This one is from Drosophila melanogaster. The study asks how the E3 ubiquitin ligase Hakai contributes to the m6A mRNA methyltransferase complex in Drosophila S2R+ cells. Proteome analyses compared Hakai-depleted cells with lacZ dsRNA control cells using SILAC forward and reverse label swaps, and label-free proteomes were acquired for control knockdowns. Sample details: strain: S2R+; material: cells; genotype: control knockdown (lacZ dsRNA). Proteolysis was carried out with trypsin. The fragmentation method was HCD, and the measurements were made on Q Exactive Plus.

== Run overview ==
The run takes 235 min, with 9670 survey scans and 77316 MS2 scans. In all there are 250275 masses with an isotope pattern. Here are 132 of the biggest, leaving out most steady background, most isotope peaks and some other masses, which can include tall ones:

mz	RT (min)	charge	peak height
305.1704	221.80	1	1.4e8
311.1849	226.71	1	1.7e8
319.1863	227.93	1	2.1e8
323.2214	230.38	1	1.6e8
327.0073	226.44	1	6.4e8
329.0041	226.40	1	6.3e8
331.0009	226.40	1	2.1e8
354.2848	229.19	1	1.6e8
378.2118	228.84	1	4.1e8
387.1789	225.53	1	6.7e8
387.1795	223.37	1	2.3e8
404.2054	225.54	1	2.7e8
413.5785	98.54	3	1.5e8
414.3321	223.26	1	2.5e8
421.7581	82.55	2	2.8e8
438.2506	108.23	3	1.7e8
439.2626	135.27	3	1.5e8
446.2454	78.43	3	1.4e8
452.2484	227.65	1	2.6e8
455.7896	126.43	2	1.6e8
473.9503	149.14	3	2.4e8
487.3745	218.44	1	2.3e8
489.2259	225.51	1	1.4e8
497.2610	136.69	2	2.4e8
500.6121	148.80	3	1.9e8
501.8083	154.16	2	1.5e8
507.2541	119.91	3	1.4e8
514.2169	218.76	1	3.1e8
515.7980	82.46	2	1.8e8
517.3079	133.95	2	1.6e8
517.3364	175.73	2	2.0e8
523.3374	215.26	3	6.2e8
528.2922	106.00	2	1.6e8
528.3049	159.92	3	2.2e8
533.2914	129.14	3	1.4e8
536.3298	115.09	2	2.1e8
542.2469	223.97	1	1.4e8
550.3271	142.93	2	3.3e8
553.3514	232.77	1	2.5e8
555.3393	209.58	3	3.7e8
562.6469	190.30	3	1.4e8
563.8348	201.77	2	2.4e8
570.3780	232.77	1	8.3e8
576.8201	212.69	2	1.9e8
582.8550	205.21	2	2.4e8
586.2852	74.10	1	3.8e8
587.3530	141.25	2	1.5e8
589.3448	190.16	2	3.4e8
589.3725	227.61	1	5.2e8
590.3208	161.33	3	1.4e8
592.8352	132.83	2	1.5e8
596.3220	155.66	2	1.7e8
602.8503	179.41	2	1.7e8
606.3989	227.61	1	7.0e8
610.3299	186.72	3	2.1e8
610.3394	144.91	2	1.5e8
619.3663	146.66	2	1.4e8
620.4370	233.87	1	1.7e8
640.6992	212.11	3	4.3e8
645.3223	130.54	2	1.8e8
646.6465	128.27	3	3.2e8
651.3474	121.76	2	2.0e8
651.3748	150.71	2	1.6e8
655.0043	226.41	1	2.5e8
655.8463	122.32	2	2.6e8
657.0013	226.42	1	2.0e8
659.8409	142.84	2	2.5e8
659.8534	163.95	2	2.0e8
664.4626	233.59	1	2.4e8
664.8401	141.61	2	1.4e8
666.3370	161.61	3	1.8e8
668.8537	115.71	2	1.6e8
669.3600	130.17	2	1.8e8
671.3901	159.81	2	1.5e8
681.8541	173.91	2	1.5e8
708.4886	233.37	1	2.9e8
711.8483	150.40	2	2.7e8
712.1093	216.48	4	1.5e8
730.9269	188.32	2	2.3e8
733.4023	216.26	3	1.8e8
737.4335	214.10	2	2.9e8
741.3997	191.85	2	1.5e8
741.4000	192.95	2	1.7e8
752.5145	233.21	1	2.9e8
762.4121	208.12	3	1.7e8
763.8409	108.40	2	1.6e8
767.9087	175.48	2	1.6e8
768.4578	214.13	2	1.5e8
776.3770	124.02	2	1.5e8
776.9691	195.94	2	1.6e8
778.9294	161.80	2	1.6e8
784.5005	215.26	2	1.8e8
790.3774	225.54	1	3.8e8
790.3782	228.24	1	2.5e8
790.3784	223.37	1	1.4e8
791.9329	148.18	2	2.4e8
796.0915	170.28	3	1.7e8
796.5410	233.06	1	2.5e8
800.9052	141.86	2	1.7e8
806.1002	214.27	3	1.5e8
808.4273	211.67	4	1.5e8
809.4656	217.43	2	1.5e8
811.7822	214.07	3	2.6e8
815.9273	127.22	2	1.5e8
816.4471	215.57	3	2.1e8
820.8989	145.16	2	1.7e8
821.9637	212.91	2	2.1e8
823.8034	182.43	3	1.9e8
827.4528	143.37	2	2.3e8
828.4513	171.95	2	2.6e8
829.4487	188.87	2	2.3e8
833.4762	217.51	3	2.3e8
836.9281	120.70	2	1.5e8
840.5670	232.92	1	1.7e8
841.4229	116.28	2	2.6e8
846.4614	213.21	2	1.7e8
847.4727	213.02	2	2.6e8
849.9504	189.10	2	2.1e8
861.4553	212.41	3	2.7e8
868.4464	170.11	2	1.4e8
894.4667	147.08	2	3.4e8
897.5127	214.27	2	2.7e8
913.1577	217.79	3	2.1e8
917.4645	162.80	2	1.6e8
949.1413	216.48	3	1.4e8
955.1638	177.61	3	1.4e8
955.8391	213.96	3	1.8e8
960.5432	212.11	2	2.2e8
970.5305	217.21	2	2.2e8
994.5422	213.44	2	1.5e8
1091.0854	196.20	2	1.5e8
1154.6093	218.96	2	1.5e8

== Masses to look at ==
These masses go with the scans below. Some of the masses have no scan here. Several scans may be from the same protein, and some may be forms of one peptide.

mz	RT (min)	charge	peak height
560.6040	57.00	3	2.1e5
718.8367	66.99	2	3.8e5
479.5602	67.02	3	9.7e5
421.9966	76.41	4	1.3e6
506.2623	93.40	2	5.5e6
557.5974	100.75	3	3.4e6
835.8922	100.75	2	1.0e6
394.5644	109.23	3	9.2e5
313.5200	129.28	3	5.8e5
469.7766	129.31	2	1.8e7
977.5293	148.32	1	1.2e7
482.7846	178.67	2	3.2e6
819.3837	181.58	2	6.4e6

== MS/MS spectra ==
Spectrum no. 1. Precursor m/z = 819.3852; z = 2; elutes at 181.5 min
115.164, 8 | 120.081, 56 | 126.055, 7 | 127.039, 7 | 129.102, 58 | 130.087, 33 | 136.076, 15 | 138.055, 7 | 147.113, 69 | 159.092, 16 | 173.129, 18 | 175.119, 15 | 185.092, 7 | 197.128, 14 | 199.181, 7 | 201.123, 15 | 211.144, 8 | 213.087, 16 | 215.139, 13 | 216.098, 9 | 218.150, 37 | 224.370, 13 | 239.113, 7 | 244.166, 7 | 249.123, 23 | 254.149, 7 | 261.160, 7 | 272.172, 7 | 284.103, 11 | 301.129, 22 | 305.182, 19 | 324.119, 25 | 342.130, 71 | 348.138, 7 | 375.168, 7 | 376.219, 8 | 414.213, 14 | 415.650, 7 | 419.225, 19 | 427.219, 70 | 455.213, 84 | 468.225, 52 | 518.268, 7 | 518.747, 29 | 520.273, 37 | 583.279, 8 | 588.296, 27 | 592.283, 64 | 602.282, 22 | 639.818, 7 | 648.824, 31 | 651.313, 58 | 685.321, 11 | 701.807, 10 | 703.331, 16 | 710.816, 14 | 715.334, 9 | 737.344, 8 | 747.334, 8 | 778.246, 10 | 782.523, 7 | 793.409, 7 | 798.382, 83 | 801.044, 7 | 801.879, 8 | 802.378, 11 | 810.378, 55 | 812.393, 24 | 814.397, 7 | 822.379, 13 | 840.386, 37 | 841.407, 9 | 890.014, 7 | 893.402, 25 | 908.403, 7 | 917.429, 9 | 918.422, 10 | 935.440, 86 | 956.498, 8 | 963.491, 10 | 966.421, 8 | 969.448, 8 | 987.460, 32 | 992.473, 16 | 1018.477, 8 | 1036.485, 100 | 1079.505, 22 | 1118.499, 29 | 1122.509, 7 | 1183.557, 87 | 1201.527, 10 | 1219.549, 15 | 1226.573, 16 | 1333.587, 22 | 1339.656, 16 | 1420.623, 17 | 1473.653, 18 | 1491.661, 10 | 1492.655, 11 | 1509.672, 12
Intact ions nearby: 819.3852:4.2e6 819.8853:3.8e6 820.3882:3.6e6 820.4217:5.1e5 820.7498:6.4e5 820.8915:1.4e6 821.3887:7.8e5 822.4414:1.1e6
Possible sequences:
#1 (pyro)-QTEIFTHFMTNSAK | secure
Annotated peaks: 120.081 imm(F) | 129.102 y1-H2O | 130.087 y1-NH3 | 147.113 y1 | 185.092 a2 | 201.123 y2-NH3 | 213.087 b2 | 216.098 internal-TN | 218.150 y2 | 239.113 internal-TH | 249.123 internal-FT | 261.160 internal-IF | 305.182 y3 | 324.119 b3-H2O | 342.130 b3 | 419.225 y4 | 427.219 a4 | 455.213 b4 | 468.225 y8²⁺ | 518.747 y9²⁺ | 520.273 y5 | 583.279 y10-H2O²⁺ | 592.283 y10²⁺ | 602.282 b5 | 639.818 y11-H2O²⁺ | 648.824 y11²⁺ | 651.313 y6 | 685.321 b6-H2O | 701.807 b12-H2O²⁺ | 703.331 b6 | 710.816 b12²⁺ | 798.382 y7 | 810.378 precursor-H2O²⁺ | 812.393 a7 | 822.379 b7-H2O | 840.386 b7 | 917.429 y8-H2O | 918.422 y8-NH3 | 935.440 y8 | 969.448 b8-H2O | 987.460 b8 | 1018.477 y9-H2O | 1036.485 y9 | 1118.499 b9 | 1183.557 y10 | 1201.527 b10-H2O | 1219.549 b10 | 1333.587 b11 | 1420.623 b12 | 1473.653 b13-H2O | 1491.661 b13 | 1492.655 b13+i

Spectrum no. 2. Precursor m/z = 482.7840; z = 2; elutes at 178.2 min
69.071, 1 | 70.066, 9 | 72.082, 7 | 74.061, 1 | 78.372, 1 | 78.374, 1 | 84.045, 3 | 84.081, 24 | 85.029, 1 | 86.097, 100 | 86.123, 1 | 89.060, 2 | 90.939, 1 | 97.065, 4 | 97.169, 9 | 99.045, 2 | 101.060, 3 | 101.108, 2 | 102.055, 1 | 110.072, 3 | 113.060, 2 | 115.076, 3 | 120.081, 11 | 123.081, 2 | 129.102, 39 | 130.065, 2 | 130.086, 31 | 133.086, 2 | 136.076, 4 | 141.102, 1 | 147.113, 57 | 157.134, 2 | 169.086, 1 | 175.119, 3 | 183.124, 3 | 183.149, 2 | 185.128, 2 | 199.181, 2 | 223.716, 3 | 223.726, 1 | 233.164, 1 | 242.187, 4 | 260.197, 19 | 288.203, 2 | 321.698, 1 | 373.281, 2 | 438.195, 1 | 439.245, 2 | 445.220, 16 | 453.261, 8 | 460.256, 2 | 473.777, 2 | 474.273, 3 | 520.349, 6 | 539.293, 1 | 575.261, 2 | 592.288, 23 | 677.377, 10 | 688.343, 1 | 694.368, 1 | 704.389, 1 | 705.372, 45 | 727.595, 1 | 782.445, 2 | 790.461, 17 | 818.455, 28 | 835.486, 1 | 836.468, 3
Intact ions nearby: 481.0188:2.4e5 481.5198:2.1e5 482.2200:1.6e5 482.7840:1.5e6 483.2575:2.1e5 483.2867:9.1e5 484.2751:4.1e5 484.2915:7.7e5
Possible sequences:
#1 (+26)-RFDFLLK | probable
Annotated peaks: 84.081 imm(K-NH3) | 86.097 imm(L/I) | 101.108 imm(K) | 120.081 imm(F) | 129.102 y1-H2O | 130.086 y1-NH3 | 147.113 y1 | 183.124 b1 | 242.187 y2-H2O | 260.197 y2 | 373.281 y3 | 445.220 b3 | 473.777 precursor-H2O²⁺ | 474.273 precursor-NH3²⁺ | 520.349 y4 | 575.261 b4-NH3 | 592.288 b4 | 677.377 a5 | 688.343 b5-NH3 | 705.372 b5 | 782.445 y6 | 790.461 a6 | 818.455 b6

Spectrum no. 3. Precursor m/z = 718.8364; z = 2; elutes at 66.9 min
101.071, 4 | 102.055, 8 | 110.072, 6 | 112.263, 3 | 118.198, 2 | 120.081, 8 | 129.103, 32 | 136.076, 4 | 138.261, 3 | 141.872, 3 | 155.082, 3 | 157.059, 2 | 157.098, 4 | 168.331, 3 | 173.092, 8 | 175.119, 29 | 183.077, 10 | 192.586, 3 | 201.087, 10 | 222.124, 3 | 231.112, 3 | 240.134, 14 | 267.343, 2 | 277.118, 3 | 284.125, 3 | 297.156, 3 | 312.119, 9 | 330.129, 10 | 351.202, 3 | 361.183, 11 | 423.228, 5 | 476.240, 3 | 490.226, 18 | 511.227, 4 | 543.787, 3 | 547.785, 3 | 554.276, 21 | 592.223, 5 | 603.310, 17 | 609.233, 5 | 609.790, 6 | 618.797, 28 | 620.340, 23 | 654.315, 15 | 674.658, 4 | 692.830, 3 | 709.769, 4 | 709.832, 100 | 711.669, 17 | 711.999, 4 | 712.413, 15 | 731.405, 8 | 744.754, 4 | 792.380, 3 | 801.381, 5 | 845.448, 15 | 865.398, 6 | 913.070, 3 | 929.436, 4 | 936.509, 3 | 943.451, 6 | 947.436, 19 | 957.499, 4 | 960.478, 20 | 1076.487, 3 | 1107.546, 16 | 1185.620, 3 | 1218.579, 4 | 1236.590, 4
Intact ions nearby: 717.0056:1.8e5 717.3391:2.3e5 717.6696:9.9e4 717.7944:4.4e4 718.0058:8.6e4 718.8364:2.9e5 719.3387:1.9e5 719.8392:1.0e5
Possible sequences:
#1 EAEFDNKIEADR | secure
Annotated peaks: 102.055 a1 | 120.081 imm(F) | 173.092 a2 | 175.119 y1 | 183.077 b2-H2O | 201.087 b2 | 277.118 internal-EF | 312.119 b3-H2O | 330.129 b3 | 361.183 y3 | 423.228 y7²⁺ | 490.226 y4 | 554.276 y9²⁺ | 592.223 b5 | 603.310 y5 | 609.790 y10-H2O²⁺ | 618.797 y10²⁺ | 654.315 y11²⁺ | 709.832 precursor-H2O²⁺ | 731.405 y6 | 845.448 y7 | 929.436 b8-H2O | 943.451 y8-NH3 | 960.478 y8 | 1076.487 b9 | 1107.546 y9 | 1218.579 y10-H2O | 1236.590 y10

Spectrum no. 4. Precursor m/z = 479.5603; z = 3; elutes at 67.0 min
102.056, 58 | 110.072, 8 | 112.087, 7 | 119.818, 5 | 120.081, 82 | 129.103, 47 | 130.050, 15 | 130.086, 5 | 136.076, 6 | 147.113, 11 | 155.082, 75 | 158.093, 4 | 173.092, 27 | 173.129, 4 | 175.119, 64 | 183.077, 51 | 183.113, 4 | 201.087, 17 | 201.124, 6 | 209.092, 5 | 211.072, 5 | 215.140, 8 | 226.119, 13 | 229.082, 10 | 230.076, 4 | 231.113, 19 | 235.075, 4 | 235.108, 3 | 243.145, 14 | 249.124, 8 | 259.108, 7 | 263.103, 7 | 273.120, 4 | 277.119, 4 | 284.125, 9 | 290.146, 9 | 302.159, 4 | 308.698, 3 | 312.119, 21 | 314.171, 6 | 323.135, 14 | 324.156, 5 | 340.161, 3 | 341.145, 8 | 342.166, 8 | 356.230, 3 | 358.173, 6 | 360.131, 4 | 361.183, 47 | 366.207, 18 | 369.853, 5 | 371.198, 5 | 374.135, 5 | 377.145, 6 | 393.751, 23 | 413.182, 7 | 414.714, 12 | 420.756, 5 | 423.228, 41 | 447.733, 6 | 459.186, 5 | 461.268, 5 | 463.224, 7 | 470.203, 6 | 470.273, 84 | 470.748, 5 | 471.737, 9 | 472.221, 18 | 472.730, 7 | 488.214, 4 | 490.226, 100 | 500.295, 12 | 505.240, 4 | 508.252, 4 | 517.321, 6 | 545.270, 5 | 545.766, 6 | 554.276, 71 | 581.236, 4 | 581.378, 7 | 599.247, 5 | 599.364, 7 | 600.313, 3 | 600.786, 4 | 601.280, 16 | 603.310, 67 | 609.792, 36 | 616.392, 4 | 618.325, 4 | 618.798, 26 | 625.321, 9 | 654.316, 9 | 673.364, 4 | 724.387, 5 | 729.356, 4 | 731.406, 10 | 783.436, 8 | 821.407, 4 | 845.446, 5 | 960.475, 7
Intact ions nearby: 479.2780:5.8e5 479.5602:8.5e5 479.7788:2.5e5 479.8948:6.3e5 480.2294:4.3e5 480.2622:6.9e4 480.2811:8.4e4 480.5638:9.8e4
The same neutral mass as scan 3, at another charge and at about the same time. Recurring here: scan 3's y5, y6, y7, y7²⁺, y8, y9²⁺, y10²⁺ and y11²⁺.
Possible sequences:
#1 EAEFDNKIEADR | secure
Annotated peaks: 102.056 a1 | 112.087 imm(R-NH3) | 120.081 imm(F) | 158.093 y1-NH3 | 173.092 a2 | 175.119 y1 | 183.077 b2-H2O | 201.087 b2 | 230.076 internal-DN | 235.108 internal-FD-CO | 243.145 internal-NK | 249.124 internal-EF-CO | 259.108 internal-EF-H2O | 263.103 internal-FD | 273.120 y2-NH3 | 277.119 internal-EF | 290.146 y2 | 302.159 y5²⁺ | 312.119 b3-H2O | 314.171 internal-IEA | 356.230 internal-NKI | 358.173 internal-DNK | 361.183 y3 | 366.207 y6²⁺ | 369.853 y9³⁺ | 377.145 internal-FDN | 414.714 y7-NH3²⁺ | 423.228 y7²⁺ | 459.186 b4-H2O | 471.737 y8-H2O²⁺ | 472.221 y4-H2O | 490.226 y4 | 505.240 internal-FDNK | 545.270 y9-H2O²⁺ | 545.766 y9-NH3²⁺ | 554.276 y9²⁺ | 603.310 y5 | 609.792 y10-H2O²⁺ | 618.798 y10²⁺ | 654.316 y11²⁺ | 731.406 y6 | 845.446 y7 | 960.475 y8

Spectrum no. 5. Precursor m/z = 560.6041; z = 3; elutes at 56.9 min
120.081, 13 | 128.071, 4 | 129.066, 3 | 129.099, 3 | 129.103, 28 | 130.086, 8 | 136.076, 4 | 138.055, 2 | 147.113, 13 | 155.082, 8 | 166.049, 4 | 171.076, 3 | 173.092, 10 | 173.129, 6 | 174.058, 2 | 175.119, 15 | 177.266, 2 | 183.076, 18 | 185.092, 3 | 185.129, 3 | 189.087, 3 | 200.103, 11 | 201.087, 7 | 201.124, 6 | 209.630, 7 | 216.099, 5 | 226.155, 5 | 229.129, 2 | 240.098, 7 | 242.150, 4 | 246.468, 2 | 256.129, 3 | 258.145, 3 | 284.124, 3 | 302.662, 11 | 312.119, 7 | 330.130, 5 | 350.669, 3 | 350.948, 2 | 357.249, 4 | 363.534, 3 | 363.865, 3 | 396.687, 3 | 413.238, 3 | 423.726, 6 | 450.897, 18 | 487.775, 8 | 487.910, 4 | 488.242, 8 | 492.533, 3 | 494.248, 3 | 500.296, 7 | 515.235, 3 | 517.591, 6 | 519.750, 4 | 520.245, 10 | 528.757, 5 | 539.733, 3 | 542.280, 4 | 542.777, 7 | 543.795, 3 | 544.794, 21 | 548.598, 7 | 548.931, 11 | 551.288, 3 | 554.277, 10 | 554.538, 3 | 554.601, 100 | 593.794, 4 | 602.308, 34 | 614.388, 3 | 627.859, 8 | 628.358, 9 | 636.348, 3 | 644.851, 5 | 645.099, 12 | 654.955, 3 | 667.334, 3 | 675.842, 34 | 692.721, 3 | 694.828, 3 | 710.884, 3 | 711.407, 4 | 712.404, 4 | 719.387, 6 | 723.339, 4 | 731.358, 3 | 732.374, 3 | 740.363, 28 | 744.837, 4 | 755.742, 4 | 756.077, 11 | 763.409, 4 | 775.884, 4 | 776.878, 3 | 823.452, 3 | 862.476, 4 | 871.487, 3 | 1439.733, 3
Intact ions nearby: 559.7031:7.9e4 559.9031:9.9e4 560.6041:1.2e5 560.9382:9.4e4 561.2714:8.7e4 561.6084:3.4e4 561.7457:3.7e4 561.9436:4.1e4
Against scan 4, the neutral mass is about 243.13 Da heavier. Shared peaks include scan 4's b2 and y1. Shifted by that mass, divided by the ion's charge: scan 4's y5²⁺ to 423.726 (y7²⁺ here), y6²⁺ to 487.775 (y8²⁺ here), y7²⁺ to 544.794 (y9²⁺ here), y9²⁺ to 675.842 (y11²⁺ here), y9³⁺ to 450.897 (y11³⁺ here).
Possible sequences:
#1 EAEFDNKIEADRSR | secure
Annotated peaks: 120.081 imm(F) | 173.092 a2 | 175.119 y1 | 183.076 b2-H2O | 201.087 b2 | 209.630 y3²⁺ | 302.662 y5²⁺ | 312.119 b3-H2O | 330.130 b3 | 423.726 y7²⁺ | 450.897 y11³⁺ | 487.775 y8²⁺ | 517.591 y13³⁺ | 544.794 y9²⁺ | 554.601 precursor-H2O³⁺ | 593.794 y10-NH3²⁺ | 602.308 y10²⁺ | 667.334 y11-NH3²⁺ | 675.842 y11²⁺ | 731.358 y12-H2O²⁺ | 740.363 y12²⁺ | 744.837 b13-NH3²⁺ | 775.884 y13²⁺

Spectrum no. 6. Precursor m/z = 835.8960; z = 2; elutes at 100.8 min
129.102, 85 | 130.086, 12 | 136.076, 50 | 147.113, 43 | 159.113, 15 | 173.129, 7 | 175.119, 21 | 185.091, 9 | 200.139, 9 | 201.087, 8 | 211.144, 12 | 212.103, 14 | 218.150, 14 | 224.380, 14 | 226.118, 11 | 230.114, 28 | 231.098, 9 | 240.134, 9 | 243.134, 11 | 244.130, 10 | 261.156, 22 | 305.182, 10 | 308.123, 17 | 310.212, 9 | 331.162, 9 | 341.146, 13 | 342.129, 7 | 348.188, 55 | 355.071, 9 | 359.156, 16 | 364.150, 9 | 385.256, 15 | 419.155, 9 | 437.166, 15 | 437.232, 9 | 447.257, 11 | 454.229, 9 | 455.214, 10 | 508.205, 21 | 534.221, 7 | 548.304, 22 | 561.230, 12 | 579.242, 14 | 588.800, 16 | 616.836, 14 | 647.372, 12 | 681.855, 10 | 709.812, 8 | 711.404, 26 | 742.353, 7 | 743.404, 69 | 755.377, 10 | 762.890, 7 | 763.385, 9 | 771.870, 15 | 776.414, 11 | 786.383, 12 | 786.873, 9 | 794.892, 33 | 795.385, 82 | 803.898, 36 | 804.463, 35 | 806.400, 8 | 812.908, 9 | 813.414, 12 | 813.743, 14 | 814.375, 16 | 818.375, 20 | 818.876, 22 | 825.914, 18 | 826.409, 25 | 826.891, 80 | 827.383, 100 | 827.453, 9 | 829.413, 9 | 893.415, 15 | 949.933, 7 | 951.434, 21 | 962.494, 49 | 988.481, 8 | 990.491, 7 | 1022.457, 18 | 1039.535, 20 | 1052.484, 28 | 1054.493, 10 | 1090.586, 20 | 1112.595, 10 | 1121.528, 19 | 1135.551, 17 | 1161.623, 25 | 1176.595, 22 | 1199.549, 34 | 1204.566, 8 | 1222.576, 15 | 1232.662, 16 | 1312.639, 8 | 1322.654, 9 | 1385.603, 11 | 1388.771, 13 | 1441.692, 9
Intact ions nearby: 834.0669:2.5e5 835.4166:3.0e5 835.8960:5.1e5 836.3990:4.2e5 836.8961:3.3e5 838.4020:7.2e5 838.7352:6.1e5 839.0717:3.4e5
Relative to scan 1, this peptide measures about 33.02 Da heavier. Shared peaks include scan 1's y1, y2 and y3.
Possible sequences:
#1 QTEIFTHFM(ox)TNSAK | secure
Annotated peaks: 129.102 y1-H2O | 130.086 y1-NH3 | 147.113 y1 | 200.139 y2-H2O | 212.103 b2-H2O | 218.150 y2 | 230.114 b2 | 305.182 y3 | 331.162 a3 | 341.146 b3-H2O | 342.129 b3-NH3 | 359.156 b3 | 454.229 b4-H2O | 455.214 b4-NH3 | 771.870 y13²⁺ | 803.898 precursor-CH4SO²⁺ | 814.375 y7 | 826.891 precursor-H2O²⁺ | 827.383 precursor-NH3²⁺ | 951.434 y8 | 988.481 y9-CH4SO | 1052.484 y9 | 1135.551 y10-CH4SO | 1199.549 y10 | 1312.639 y11 | 1441.692 y12
Likely interfering peptide: SGYEAAKWEVTVSNK (2+, m/z 834.91): 261.156 y2 | 308.123 b3 | 348.188 y3 | 437.166 b4 | 447.257 y4 | 508.205 b5 | 548.304 y5 | 579.242 b6 | 647.372 y6 | 776.414 y7 | 893.415 b8 | 962.494 y8 | 1022.457 b9 | 1090.586 y9 | 1121.528 b10 | 1161.623 y10 | 1222.576 b11 | 1232.662 y11

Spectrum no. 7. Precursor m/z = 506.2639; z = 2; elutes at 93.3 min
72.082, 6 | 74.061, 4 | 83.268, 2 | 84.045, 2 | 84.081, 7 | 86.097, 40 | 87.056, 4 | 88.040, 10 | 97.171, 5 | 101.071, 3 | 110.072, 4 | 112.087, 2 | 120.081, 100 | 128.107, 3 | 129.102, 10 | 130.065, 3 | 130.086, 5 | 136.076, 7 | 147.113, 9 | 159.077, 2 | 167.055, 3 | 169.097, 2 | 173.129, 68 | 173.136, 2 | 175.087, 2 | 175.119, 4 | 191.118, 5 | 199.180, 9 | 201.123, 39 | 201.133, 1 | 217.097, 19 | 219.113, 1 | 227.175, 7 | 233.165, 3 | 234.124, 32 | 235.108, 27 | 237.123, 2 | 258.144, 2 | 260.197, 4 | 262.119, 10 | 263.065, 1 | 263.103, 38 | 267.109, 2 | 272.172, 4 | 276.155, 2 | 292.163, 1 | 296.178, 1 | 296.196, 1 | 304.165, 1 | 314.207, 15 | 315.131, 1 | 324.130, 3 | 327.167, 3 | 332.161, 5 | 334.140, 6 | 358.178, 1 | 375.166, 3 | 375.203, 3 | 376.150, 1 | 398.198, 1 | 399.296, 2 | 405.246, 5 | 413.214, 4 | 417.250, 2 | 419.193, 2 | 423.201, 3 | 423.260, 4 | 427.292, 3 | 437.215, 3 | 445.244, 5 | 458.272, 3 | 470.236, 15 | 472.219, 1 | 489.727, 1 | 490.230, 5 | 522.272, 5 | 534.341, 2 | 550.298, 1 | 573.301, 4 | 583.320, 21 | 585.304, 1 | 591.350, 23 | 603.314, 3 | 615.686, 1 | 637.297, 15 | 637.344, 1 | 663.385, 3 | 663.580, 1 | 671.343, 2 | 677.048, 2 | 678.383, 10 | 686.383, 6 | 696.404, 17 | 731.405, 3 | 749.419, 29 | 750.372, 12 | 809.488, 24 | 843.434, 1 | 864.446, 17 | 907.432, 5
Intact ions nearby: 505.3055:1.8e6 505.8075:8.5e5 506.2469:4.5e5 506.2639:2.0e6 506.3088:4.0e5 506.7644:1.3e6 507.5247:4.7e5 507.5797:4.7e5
Possible sequences:
#1 FDASPAYIK | probable
Annotated peaks: 84.081 imm(K-NH3) | 86.097 imm(L/I) | 88.040 imm(D) | 120.081 imm(F) | 129.102 y1-H2O | 130.086 y1-NH3 | 136.076 imm(Y) | 147.113 y1 | 235.108 a2 | 260.197 y2 | 263.103 b2 | 296.178 y5²⁺ | 327.167 internal-ASPA | 332.161 internal-PAY | 334.140 b3 | 405.246 y3-H2O | 419.193 internal-SPAY | 423.260 y3 | 445.244 internal-PAYI | 591.350 y5 | 678.383 y6 | 731.405 y7-H2O | 749.419 y7 | 864.446 y8
Likely interfering peptide: SILLLGHEK (2+, m/z 505.31): 201.123 b2 | 276.155 y2 | 314.207 b3 | 413.214 y3 | 427.292 b4 | 470.236 y4 | 583.320 y5 | 696.404 y6 | 809.488 y7

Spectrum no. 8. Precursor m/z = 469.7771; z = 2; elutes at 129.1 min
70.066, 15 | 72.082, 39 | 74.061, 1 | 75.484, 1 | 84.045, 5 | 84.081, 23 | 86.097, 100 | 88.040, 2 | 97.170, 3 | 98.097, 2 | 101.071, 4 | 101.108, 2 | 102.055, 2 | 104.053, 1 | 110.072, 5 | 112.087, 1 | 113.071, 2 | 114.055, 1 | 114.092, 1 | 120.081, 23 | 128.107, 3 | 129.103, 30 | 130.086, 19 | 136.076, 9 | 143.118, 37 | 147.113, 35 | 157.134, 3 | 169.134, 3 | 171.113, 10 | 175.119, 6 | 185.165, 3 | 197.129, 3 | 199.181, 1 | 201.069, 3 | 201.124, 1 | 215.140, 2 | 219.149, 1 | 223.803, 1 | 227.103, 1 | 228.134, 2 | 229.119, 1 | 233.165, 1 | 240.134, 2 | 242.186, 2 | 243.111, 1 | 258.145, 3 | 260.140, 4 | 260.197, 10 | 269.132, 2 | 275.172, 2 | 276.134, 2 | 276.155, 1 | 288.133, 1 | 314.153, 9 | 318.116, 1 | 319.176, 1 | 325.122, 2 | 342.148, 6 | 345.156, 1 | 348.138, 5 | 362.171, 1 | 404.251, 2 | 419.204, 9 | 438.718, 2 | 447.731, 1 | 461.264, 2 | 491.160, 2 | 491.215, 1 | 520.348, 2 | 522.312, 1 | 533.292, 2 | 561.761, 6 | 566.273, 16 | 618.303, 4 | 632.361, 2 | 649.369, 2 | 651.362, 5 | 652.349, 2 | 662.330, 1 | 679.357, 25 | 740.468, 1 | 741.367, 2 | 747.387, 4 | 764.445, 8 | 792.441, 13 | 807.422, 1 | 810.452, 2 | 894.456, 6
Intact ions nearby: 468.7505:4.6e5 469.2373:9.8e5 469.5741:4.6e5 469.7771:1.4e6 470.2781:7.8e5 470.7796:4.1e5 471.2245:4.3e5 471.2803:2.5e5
Relative to scan 2, the neutral mass is about 26.01 Da lighter. The peaks in common include that scan's y1, y2 and y4. Shifted by that mass: scan 2's b3 to 419.204, b4 to 566.273, b5 to 679.357, b6 to 792.441.
Possible sequences:
#1 RFDFLLK | probable
Annotated peaks: 84.081 imm(K-NH3) | 86.097 imm(L/I) | 88.040 imm(D) | 101.108 imm(K) | 112.087 imm(R-NH3) | 120.081 imm(F) | 129.103 y1-H2O | 130.086 y1-NH3 | 147.113 y1 | 242.186 y2-H2O | 260.197 y2 | 419.204 b3 | 461.264 precursor-NH3²⁺ | 520.348 y4 | 566.273 b4 | 651.362 a5 | 662.330 b5-NH3 | 679.357 b5 | 764.445 a6 | 792.441 b6

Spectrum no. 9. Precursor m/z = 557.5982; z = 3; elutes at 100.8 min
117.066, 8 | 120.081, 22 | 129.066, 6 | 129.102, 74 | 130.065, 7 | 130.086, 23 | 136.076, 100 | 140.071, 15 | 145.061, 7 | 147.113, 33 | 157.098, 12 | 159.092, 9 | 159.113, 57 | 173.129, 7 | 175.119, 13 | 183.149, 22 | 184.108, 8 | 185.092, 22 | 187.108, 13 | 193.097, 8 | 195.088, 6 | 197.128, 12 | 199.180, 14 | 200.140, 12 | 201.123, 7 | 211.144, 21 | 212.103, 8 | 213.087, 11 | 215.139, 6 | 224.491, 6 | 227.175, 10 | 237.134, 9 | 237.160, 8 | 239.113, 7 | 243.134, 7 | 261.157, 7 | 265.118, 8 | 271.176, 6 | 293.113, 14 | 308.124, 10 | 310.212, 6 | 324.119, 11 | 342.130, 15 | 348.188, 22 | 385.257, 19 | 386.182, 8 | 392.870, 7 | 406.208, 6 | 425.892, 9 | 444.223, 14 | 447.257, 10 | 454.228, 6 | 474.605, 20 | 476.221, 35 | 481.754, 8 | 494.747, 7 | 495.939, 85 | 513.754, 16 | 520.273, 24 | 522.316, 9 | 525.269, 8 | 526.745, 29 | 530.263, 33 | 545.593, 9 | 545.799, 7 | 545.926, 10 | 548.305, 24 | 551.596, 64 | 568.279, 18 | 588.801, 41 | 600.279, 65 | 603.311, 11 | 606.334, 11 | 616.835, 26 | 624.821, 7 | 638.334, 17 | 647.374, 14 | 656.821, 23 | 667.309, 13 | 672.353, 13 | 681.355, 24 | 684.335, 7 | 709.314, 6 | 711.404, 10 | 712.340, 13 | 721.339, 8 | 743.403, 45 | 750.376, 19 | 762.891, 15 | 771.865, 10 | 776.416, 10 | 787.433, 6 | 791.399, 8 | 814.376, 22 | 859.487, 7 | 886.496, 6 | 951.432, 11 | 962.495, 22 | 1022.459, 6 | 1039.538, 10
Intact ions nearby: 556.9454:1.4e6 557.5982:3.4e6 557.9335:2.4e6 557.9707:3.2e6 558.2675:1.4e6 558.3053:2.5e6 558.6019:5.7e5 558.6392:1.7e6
Same neutral mass as scan 6, in a different charge state and at about the same time. The peaks in common include that scan's y1, y7, y8 and y13²⁺.
Possible sequences:
#1 QTEIFTHFM(ox)TNSAK | secure
Annotated peaks: 120.081 imm(F) | 129.102 y1-H2O | 130.086 y1-NH3 | 147.113 y1 | 200.140 y2-H2O | 201.123 y2-NH3 | 212.103 b2-H2O | 213.087 b2-NH3 | 342.130 b3-NH3 | 386.182 internal-FTH | 444.223 y8-CH4SO²⁺ | 454.228 b4-H2O | 476.221 y8²⁺ | 494.747 y9-CH4SO²⁺ | 520.273 y5 | 526.745 y9²⁺ | 551.596 precursor-H2O³⁺ | 568.279 y10-CH4SO²⁺ | 600.279 y10²⁺ | 603.311 y6-CH4SO | 624.821 y11-CH4SO²⁺ | 656.821 y11²⁺ | 667.309 y6 | 712.340 y12-H2O²⁺ | 721.339 y12²⁺ | 750.376 y7-CH4SO | 771.865 y13²⁺ | 814.376 y7 | 951.432 y8
Likely interfering peptide: SGYEAAKWEVTVSNK (3+, m/z 556.95): 145.061 b2 | 261.157 y2 | 308.124 b3 | 348.188 y3 | 447.257 y4 | 548.305 y5 | 647.374 y6 | 776.416 y7 | 962.495 y8 | 1022.459 b9

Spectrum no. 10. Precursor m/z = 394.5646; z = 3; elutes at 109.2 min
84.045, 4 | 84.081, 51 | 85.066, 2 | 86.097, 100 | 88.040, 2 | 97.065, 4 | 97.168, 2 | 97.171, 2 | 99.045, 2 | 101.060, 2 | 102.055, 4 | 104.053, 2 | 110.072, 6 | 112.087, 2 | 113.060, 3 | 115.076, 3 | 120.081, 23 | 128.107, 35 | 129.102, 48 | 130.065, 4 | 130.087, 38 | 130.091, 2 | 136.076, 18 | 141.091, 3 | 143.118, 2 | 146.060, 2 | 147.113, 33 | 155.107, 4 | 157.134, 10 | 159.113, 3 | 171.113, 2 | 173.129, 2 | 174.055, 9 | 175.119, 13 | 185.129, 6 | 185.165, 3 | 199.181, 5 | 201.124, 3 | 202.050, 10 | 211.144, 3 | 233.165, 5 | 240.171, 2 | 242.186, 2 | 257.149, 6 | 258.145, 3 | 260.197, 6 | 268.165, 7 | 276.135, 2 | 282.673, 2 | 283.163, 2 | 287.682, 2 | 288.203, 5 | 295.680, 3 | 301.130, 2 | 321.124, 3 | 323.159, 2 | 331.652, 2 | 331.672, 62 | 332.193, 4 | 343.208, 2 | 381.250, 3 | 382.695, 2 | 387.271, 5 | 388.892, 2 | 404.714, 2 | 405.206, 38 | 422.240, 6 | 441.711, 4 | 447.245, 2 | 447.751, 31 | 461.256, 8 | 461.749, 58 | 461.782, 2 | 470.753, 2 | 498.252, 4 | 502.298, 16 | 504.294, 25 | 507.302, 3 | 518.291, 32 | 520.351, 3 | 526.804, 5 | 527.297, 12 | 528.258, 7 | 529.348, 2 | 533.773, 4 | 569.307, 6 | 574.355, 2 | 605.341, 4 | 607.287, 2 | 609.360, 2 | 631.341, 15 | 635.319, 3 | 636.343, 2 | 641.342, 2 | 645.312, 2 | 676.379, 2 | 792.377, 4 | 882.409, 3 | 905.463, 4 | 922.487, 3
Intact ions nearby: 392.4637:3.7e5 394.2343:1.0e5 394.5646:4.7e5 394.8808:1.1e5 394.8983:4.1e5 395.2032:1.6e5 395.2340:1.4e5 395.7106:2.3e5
Compared with scan 8, the neutral mass is about 243.13 Da heavier. Shared peaks include scan 8's y1, y2 and y4. Moved by the same mass: scan 8's b5 to 922.487 (b7 here).
Possible sequences:
#1 SRRFDFLLK | probable
Annotated peaks: 84.081 imm(K-NH3) | 86.097 imm(L/I) | 88.040 imm(D) | 112.087 imm(R-NH3) | 120.081 imm(F) | 129.102 y1-H2O | 130.087 y1-NH3 | 147.113 y1 | 242.186 y2-H2O | 260.197 y2 | 323.159 b5-NH3²⁺ | 331.672 b5²⁺ | 388.892 precursor-NH3³⁺ | 405.206 b6²⁺ | 461.749 b7²⁺ | 518.291 b8²⁺ | 520.351 y4 | 645.312 b5-NH3 | 792.377 b6-NH3 | 905.463 b7-NH3 | 922.487 b7

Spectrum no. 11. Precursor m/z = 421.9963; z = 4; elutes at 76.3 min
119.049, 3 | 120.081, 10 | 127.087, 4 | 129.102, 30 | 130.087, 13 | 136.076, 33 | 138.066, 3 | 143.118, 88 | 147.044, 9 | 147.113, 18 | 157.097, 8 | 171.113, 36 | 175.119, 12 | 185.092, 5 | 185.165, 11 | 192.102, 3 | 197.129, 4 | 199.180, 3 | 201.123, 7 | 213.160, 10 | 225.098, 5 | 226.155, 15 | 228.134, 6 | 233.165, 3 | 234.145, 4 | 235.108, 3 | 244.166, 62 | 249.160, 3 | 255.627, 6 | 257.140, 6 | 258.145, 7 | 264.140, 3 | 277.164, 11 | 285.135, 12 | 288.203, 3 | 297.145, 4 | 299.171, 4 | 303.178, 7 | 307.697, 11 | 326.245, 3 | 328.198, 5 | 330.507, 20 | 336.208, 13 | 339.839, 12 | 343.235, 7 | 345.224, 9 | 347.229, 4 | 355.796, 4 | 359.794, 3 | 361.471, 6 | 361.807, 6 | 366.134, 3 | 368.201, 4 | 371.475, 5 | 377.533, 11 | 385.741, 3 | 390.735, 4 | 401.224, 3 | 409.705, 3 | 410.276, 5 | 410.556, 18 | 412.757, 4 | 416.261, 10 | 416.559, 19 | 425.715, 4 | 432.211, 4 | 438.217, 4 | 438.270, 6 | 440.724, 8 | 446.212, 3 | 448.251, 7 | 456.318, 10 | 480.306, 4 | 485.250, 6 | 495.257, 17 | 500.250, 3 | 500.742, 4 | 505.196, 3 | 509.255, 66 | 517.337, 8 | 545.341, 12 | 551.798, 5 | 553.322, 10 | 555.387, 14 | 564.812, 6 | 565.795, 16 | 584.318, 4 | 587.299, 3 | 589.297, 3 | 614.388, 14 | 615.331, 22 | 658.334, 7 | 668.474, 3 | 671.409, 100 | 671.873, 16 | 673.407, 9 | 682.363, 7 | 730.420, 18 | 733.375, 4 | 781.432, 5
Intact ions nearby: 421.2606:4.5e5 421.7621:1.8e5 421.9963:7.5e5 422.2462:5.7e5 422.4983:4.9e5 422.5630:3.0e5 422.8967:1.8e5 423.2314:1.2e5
Possible sequences:
#1 HFKNQAGPHIVIVPK | secure
Annotated peaks: 120.081 imm(F) | 129.102 y1-H2O | 130.087 y1-NH3 | 147.113 y1 | 226.155 y2-H2O | 244.166 y2 | 255.627 b4-NH3²⁺ | 257.140 a2 | 264.140 b4²⁺ | 285.135 b2 | 326.245 internal-IVI | 339.839 b9³⁺ | 343.235 y3 | 377.533 b10³⁺ | 410.556 b11³⁺ | 432.211 b8-NH3²⁺ | 440.724 b8²⁺ | 448.251 b12³⁺ | 456.318 y4 | 480.306 y9²⁺ | 500.250 b9-H2O²⁺ | 500.742 b9-NH3²⁺ | 509.255 b9²⁺ | 555.387 y5 | 565.795 b10²⁺ | 615.331 b11²⁺ | 668.474 y6 | 671.873 b12²⁺

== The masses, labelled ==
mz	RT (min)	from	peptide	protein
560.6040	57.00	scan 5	EAEFDNKIEADRSR	Iswi
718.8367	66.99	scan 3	EAEFDNKIEADR	Iswi
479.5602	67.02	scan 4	EAEFDNKIEADR	Iswi
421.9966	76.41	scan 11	HFKNQAGPHIVIVPK	Iswi
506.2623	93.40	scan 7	FDASPAYIK	Iswi
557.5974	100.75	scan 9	QTEIFTHFM(ox)TNSAK	Iswi
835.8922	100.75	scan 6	QTEIFTHFM(ox)TNSAK	Iswi
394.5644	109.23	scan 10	SRRFDFLLK	Iswi
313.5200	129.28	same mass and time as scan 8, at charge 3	RFDFLLK	Iswi
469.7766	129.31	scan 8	RFDFLLK	Iswi
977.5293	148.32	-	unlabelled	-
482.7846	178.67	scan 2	(+26)-RFDFLLK	Iswi
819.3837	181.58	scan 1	(pyro)-QTEIFTHFMTNSAK	Iswi

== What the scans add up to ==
- Scans 1, 2, 3, 4, 5, 6, 7, 8, 9, 10 and 11: 7 peptides of Chromatin-remodeling complex ATPase chain Iswi (Iswi, Q24368). These scans cover residues 32-66, 116-124 and 172-186 of its 1027 residues.